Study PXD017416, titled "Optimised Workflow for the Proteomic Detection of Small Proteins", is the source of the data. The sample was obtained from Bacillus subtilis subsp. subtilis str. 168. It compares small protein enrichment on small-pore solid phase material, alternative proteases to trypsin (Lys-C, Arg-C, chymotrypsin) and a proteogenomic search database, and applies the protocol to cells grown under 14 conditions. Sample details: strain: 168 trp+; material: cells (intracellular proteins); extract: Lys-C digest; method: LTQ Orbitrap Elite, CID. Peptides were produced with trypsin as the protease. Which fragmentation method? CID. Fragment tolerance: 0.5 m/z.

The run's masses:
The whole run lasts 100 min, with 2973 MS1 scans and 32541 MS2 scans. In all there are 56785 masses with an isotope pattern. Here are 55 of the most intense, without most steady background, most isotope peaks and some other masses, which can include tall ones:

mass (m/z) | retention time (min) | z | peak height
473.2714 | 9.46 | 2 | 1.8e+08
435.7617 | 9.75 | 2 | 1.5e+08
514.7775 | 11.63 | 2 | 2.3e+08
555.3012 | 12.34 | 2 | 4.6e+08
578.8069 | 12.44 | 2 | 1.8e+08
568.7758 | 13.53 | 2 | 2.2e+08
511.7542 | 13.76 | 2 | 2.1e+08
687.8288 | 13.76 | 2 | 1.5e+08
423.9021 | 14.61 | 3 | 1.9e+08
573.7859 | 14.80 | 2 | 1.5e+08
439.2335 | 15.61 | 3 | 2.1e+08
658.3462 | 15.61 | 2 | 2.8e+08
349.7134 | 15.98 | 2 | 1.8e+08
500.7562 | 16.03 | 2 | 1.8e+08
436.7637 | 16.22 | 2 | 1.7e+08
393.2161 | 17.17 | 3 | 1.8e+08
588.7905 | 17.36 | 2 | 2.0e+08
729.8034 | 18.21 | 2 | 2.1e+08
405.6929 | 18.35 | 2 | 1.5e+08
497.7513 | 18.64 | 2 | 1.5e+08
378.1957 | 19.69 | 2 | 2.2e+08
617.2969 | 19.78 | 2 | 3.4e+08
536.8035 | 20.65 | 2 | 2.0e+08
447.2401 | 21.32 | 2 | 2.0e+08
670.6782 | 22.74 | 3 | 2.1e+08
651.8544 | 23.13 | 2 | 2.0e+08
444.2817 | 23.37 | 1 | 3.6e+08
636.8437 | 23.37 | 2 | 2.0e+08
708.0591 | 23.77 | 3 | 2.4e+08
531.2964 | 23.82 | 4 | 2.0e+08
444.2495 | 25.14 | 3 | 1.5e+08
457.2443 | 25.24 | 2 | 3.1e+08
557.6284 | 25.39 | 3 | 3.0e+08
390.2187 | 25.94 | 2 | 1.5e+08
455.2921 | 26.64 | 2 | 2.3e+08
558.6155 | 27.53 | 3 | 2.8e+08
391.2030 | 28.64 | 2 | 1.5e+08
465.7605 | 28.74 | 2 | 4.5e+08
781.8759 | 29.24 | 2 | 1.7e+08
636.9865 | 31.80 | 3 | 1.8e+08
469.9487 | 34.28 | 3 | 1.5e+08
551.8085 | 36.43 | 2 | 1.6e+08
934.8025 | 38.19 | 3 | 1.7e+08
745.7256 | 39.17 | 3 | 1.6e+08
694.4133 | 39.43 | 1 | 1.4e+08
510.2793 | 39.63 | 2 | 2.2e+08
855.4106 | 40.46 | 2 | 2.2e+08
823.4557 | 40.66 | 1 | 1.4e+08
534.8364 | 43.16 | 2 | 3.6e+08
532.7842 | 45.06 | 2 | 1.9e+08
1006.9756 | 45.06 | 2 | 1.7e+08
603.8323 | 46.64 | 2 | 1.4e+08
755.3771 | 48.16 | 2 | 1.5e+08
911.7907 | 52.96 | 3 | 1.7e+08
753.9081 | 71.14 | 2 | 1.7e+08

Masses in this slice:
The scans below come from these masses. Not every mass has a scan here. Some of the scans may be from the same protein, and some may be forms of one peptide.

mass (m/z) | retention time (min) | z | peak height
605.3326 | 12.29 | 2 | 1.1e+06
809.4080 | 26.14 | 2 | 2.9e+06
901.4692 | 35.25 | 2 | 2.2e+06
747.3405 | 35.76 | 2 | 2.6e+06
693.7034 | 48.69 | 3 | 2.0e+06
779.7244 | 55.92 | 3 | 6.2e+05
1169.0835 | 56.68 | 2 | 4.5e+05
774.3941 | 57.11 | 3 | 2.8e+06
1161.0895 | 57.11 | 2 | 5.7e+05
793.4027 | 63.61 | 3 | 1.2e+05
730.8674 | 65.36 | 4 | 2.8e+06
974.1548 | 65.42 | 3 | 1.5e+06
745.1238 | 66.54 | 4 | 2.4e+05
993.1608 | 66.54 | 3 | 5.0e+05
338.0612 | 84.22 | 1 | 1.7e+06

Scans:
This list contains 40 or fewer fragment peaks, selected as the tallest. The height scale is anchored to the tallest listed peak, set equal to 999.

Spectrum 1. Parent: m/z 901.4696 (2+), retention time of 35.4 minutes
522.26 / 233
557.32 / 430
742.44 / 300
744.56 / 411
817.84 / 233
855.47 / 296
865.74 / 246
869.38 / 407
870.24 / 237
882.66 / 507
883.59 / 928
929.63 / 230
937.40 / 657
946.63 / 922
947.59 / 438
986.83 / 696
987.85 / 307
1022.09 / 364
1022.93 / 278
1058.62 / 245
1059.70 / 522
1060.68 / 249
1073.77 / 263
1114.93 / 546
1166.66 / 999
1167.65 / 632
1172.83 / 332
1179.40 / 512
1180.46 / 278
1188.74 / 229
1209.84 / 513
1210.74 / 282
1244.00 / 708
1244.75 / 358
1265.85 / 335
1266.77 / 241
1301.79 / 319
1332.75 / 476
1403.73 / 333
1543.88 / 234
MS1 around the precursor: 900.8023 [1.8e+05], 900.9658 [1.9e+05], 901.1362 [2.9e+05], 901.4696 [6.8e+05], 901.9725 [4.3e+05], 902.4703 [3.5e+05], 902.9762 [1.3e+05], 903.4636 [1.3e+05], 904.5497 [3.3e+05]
Assignment: ALTIAGSDSGGGAGIQADIK (0.90)
From: Hydroxymethylpyrimidine/phosphomethylpyrimidine kinase (thiD, O31620)
Ions assigned: {"744.56": "y7", "855.47": "b10-18 or y9-17", "929.63": "y10", "986.83": "y11", "987.85": "y11 iso1", "1058.62": "b13", "1073.77": "y12", "1188.74": "y13", "1332.75": "y15", "1403.73": "y16"}

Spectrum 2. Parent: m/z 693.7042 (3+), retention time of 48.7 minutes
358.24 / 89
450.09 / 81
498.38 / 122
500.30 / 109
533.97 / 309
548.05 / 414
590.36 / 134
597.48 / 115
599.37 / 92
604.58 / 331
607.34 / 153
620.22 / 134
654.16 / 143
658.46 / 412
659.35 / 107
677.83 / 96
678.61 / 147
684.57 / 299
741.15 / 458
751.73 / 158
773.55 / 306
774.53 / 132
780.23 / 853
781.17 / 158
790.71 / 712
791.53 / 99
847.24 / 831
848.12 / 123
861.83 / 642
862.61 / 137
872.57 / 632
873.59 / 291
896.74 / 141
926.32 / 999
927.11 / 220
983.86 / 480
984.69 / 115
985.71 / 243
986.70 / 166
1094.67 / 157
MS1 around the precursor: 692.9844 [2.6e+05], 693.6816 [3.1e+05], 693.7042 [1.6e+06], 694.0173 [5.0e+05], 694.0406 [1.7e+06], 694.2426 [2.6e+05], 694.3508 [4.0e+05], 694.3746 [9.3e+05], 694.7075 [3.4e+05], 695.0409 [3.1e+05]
Assignment: IDEYGFNRVIVDPVMIAK (0.99)
From: Hydroxymethylpyrimidine/phosphomethylpyrimidine kinase (thiD, O31620)
Ions assigned: {"358.24": "b3", "498.38": "b8^2+", "548.05": "b9^2+", "604.58": "b10^2+", "654.16": "b11^2+", "658.46": "y6", "659.35": "y6 iso1", "751.73": "y13^2+", "773.55": "y7", "774.53": "y7 iso1", "780.23": "y14^2+", "861.83": "y15^2+", "872.57": "y8", "873.59": "y8 iso1", "926.32": "y16^2+", "983.86": "y17^2+", "985.71": "y9", "986.70": "y9 iso1", "1094.67": "b9"}

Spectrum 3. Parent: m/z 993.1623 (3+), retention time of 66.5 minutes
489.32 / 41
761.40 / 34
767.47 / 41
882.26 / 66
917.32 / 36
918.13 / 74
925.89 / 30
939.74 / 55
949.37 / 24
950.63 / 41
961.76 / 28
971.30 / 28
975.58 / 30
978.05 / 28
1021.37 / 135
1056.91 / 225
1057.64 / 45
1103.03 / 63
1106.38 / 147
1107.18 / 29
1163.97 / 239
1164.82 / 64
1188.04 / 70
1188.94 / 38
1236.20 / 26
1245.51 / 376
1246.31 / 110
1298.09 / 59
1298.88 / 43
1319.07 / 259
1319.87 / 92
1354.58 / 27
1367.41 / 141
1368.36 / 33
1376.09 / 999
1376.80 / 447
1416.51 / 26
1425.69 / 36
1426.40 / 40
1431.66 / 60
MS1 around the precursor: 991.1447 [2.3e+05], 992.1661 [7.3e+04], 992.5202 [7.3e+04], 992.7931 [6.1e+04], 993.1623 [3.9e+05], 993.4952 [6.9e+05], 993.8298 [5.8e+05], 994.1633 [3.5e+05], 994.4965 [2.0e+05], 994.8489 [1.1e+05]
Assignment: (cam)-AVNFYDVAYDLENALRGSEEFTRLK (0.85)
From: UPF0342 protein YheA (yheA, O07542)
Ions assigned: {"489.32": "b4", "767.47": "b6", "882.26": "y15^2+", "939.74": "y16^2+", "950.63": "y24^3+", "1021.37": "y17^2+", "1056.91": "y18^2+", "1106.38": "y19^2+", "1163.97": "y20^2+", "1236.20": "y21-18^2+", "1245.51": "y21^2+", "1319.07": "y22^2+", "1376.09": "y23^2+"}

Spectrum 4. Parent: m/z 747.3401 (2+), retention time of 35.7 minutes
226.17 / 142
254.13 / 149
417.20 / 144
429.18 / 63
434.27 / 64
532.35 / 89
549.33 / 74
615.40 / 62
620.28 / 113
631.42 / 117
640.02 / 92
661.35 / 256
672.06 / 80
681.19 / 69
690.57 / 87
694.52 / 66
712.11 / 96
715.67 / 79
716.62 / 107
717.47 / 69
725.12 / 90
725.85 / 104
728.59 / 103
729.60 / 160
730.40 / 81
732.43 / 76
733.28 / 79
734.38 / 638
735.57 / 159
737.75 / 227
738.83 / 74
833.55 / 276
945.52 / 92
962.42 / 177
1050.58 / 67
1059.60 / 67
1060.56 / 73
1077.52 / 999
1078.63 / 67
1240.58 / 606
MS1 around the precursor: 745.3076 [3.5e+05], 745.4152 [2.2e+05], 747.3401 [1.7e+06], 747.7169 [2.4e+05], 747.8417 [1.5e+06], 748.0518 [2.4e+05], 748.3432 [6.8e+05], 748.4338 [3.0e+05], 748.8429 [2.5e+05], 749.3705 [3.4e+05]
Assignment: (+26)-NLYDEVNADESAK (0.85)
From: UPF0342 protein YheA (yheA, O07542)
Ions assigned: {"226.17": "a2", "254.13": "b2", "434.27": "y4", "532.35": "b4", "549.33": "y5", "620.28": "y6", "661.35": "b5", "732.43": "a6", "734.38": "y7", "735.57": "y7 iso1", "833.55": "y8", "945.52": "b8", "962.42": "y9", "1059.60": "y10-18", "1077.52": "y10", "1078.63": "y10 iso1", "1240.58": "y11"}

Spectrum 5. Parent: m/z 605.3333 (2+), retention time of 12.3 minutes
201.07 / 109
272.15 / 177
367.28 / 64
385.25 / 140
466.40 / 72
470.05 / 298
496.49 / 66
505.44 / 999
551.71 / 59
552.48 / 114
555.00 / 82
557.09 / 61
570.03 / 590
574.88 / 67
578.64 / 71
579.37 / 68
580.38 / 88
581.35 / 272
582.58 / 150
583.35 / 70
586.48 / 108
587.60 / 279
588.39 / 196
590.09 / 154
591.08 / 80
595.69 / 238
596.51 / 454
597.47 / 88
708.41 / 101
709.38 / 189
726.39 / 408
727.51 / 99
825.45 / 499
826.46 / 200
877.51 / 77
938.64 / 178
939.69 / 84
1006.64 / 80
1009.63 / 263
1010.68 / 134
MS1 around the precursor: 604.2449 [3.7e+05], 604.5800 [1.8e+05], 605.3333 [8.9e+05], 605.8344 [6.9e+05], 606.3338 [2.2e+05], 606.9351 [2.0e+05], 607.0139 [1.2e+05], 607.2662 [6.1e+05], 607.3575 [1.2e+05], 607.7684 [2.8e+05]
Assignment: TVALVQQHE(cam)K (0.50); TVALVQQH(cam)EK (0.15)
From: UPF0342 protein YheA (yheA, O07542), if the peptide is right
Ions assigned for the first candidate: {"201.07": "b2", "272.15": "b3", "367.28": "b4-18", "385.25": "b4", "466.40": "b5-18", "470.05": "y7^2+", "496.49": "y8-18^2+", "505.44": "y8^2+", "555.00": "y9^2+", "580.38": "y4-18", "581.35": "y4-17", "596.51": "parent-18^2+", "708.41": "y5-18", "709.38": "y5-17", "726.39": "y5", "727.51": "y5 iso1", "825.45": "y6", "826.46": "y6 iso1", "877.51": "b8", "938.64": "y7", "939.69": "y7 iso1", "1009.63": "y8", "1010.68": "y8 iso1"}

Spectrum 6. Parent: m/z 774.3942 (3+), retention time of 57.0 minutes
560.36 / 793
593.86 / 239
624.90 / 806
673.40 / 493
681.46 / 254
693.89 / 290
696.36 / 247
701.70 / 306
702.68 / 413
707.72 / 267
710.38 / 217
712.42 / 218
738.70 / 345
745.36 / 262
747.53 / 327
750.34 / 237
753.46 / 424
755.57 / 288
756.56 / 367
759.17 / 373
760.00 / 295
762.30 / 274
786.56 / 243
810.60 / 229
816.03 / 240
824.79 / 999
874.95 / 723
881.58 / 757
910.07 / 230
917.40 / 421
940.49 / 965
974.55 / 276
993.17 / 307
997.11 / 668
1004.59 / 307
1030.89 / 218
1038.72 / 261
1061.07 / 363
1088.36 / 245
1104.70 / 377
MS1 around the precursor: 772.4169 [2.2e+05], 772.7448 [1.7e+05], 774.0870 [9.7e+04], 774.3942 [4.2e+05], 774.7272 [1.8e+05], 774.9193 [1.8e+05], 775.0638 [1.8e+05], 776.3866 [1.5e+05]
Assignment: ISQLMEAEQRMSMLIGELNK (0.99)
From: UPF0342 protein YheA (yheA, O07542)
Ions assigned: {"560.36": "y5", "593.86": "b10^2+", "673.40": "y6", "693.89": "b12-18^2+", "710.38": "y12^2+", "786.56": "y7", "810.60": "y14^2+", "816.03": "b14-18^2+", "824.79": "b14^2+", "874.95": "y15^2+", "881.58": "b15^2+", "910.07": "b16^2+", "917.40": "y8", "940.49": "y16^2+", "974.55": "b17^2+", "997.11": "y17^2+", "1004.59": "y9", "1061.07": "y18^2+", "1088.36": "b19^2+", "1104.70": "y19^2+"}

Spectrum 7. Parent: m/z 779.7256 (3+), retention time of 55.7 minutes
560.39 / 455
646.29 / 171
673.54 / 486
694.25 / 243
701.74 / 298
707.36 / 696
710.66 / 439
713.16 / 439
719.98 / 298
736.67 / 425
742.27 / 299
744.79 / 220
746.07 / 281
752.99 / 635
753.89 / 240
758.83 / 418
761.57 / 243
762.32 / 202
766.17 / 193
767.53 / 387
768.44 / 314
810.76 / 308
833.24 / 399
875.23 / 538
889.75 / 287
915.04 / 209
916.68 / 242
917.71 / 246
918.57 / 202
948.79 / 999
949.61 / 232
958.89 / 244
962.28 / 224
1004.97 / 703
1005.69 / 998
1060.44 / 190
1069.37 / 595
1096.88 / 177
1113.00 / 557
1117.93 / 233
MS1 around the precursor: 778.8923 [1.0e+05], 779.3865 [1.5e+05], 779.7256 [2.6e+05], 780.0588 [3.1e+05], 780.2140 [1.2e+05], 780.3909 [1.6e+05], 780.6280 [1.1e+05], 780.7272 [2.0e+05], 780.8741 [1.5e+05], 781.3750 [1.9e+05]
Compared with scan 6, the neutral mass is about 15.99 Da heavier. Shared peaks include scan 6's y5, y6, y8, y12^2+, y14^2+ and y15^2+. Moved by the same mass, divided by the ion's charge: that scan's b14^2+ to 833.24, b15^2+ to 889.75, y16^2+ to 948.79, y18^2+ to 1069.37, y19^2+ to 1113.00.
Assignment: ISQLM(ox)EAEQRMSMLIGELNK (0.95)
From: UPF0342 protein YheA (yheA, O07542)
Ions assigned: {"560.39": "y5", "646.29": "y11^2+", "673.54": "y6", "710.66": "y12^2+", "713.16": "y18^3+", "742.27": "y19^3+", "761.57": "a7", "766.17": "y13-18^2+", "810.76": "y14^2+", "833.24": "b14^2+", "875.23": "y15^2+", "889.75": "b15^2+", "917.71": "y8", "948.79": "y16^2+", "1004.97": "y17^2+ or y9", "1069.37": "y18^2+", "1113.00": "y19^2+"}

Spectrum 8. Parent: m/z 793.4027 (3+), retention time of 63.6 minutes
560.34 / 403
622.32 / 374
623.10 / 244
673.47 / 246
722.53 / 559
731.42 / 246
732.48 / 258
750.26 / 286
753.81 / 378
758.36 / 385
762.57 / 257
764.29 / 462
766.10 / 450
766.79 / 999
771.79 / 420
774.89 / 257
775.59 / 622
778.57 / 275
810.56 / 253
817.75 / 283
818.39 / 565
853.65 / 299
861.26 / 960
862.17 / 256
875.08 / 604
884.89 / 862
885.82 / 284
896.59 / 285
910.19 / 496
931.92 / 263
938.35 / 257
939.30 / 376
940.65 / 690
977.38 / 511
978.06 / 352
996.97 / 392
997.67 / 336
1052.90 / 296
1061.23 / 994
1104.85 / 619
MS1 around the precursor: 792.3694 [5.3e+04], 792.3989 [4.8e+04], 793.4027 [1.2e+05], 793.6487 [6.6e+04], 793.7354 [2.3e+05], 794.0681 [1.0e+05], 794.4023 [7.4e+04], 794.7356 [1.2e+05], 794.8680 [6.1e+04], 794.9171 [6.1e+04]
Against scan 6, this peptide measures about 57.03 Da heavier. Recurring here: that scan's y5, y6, y14^2+, y15^2+, y16^2+, y17^2+, y18^2+ and y19^2+. Shifted by that mass, divided by the ion's charge: scan 6's b10^2+ to 622.32, b14^2+ to 853.65, b15^2+ to 910.19, b16^2+ to 938.35.
Assignment: (cam)-ISQLMEAEQRMSMLIGELNK (0.65)
From: UPF0342 protein YheA (yheA, O07542), if the peptide is right
Ions assigned: {"560.34": "y5", "622.32": "b10^2+", "673.47": "y6", "731.42": "b12^2+ or a6", "774.89": "y13^2+", "810.56": "y14^2+", "853.65": "b14^2+", "875.08": "y15^2+", "910.19": "b15^2+", "938.35": "b16^2+", "940.65": "y16^2+", "996.97": "y17^2+", "1061.23": "y18^2+", "1104.85": "y19^2+"}

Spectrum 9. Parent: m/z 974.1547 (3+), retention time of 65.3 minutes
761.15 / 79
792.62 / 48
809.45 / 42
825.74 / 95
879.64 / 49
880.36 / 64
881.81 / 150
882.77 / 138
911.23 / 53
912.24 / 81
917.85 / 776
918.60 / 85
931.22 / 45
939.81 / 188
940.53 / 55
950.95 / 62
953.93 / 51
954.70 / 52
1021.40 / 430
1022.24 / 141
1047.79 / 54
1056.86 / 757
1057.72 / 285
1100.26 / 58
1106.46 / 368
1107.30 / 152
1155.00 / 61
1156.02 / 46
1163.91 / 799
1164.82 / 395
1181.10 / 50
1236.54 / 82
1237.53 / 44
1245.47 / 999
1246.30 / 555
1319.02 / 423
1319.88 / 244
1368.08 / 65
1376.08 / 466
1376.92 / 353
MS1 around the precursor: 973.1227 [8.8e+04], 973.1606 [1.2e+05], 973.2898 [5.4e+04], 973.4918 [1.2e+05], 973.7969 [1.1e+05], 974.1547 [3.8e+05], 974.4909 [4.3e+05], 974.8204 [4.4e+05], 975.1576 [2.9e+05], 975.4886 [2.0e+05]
Relative to scan 3, the neutral mass is about 57.02 Da lighter. The peaks in common include scan 3's y16^2+, y17^2+, y18^2+, y19^2+, y20^2+, y21^2+, y22^2+ and y23^2+.
Assignment: AVNFYDVAYDLENALRGSEEFTRLK (0.90)
From: UPF0342 protein YheA (yheA, O07542)
Ions assigned: {"761.15": "y13^2+", "809.45": "b7", "825.74": "y14^2+", "880.36": "b8", "881.81": "y15^2+ or b23-18^3+", "917.85": "y23^3+", "939.81": "y16^2+", "1021.40": "y17^2+", "1056.86": "y18^2+", "1106.46": "y19^2+", "1163.91": "y20^2+", "1236.54": "y21-18^2+ or y21-17^2+", "1245.47": "y21^2+", "1319.02": "y22^2+", "1376.08": "y23^2+"}

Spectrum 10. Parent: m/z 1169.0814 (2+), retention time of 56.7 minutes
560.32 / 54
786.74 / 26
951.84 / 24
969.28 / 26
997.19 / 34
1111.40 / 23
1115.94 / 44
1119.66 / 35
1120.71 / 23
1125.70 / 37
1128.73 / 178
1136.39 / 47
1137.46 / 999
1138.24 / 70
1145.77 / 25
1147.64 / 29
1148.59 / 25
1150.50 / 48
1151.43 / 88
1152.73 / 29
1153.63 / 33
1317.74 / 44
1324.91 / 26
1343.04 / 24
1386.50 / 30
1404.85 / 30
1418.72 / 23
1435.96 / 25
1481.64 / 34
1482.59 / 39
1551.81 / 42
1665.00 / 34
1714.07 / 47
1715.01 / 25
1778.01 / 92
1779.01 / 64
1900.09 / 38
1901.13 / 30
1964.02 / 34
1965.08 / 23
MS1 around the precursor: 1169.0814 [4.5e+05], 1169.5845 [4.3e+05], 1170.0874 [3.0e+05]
Assignment: ISQLMEAEQRMSM(ox)LIGELNK (0.80); ISQLMEAEQRM(ox)SMLIGELNK (0.05)
From: UPF0342 protein YheA (yheA, O07542)
Ions assigned for the first candidate: {"560.32": "y5", "786.74": "y7", "1151.43": "y10", "1317.74": "b11", "1404.85": "b12", "1418.72": "y12-17", "1435.96": "y12", "1551.81": "b13", "1665.00": "b14", "1778.01": "b15", "1779.01": "b15 iso1", "1964.02": "b17", "1965.08": "b17 iso1"}

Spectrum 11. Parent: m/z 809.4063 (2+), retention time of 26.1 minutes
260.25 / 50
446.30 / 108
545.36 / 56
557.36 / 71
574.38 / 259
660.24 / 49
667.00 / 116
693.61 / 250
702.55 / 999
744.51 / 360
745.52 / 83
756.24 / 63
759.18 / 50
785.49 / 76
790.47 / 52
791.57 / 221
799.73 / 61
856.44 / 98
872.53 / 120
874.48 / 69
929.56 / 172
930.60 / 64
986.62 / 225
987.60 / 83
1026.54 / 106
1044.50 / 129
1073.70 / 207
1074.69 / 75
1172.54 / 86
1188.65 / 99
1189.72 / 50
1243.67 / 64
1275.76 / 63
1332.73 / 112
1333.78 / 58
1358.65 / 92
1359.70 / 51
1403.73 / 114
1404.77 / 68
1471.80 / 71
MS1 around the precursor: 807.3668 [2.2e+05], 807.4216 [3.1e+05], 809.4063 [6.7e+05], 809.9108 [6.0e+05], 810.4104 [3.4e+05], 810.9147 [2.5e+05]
Relative to scan 1, this peptide measures about 184.13 Da lighter. The peaks in common include that scan's y7, y10, y11, y12, y13, y15 and y16. Shifted by that mass: that scan's b13 to 874.48 (b11 here).
Assignment: TIAGSDSGGGAGIQADIK (0.99)
From: Hydroxymethylpyrimidine/phosphomethylpyrimidine kinase (thiD, O31620)
Ions assigned: {"260.25": "y2", "446.30": "y4", "545.36": "b6", "557.36": "y5-17", "574.38": "y5", "667.00": "y15^2+", "693.61": "y16-18^2+", "702.55": "y16^2+", "744.51": "y7", "745.52": "y7 iso1", "759.18": "y17^2+", "785.49": "b10-18", "856.44": "b11-18", "872.53": "y9", "874.48": "b11", "929.56": "y10", "930.60": "y10 iso1", "986.62": "y11", "987.60": "y11 iso1", "1026.54": "b13-18", "1044.50": "b13", "1073.70": "y12", "1074.69": "y12 iso1", "1172.54": "b14", "1188.65": "y13", "1189.72": "y13 iso1", "1243.67": "b15", "1275.76": "y14", "1332.73": "y15", "1333.78": "y15 iso1", "1358.65": "b16", "1359.70": "b16 iso1", "1403.73": "y16", "1404.77": "y16 iso1", "1471.80": "b17"}

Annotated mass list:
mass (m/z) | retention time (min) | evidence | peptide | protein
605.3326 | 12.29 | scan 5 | TVALVQQHE(cam)K (uncertain) | yheA, if the peptide is right
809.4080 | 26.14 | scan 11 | TIAGSDSGGGAGIQADIK | thiD
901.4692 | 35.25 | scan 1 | ALTIAGSDSGGGAGIQADIK | thiD
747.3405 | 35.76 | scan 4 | (+26)-NLYDEVNADESAK | yheA
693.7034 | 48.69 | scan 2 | IDEYGFNRVIVDPVMIAK | thiD
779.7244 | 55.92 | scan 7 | ISQLM(ox)EAEQRMSMLIGELNK | yheA
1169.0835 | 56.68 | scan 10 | ISQLMEAEQRMSM(ox)LIGELNK (site uncertain) | yheA
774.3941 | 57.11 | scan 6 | ISQLMEAEQRMSMLIGELNK | yheA
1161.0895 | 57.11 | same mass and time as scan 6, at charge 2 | ISQLMEAEQRMSMLIGELNK | yheA
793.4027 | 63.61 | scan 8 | (cam)-ISQLMEAEQRMSMLIGELNK (uncertain) | yheA, if the peptide is right
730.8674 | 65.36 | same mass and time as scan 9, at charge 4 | AVNFYDVAYDLENALRGSEEFTRLK | yheA
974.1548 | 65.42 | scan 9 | AVNFYDVAYDLENALRGSEEFTRLK | yheA
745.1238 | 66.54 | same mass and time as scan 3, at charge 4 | (cam)-AVNFYDVAYDLENALRGSEEFTRLK | yheA
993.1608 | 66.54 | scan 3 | (cam)-AVNFYDVAYDLENALRGSEEFTRLK | yheA
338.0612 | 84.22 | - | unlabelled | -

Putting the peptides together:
- Scans 1, 2 and 11: 3 peptides of Hydroxymethylpyrimidine/phosphomethylpyrimidine kinase (thiD, O31620). These scans cover residues 6-25 and 94-111 of its 271 residues.
- Scans 3, 4, 6, 7, 9 and 10: 3 peptides of UPF0342 protein YheA (yheA, O07542). These scans cover residues 2-39 and 83-102 of its 117 residues. Scans 5 and 8 may belong here too.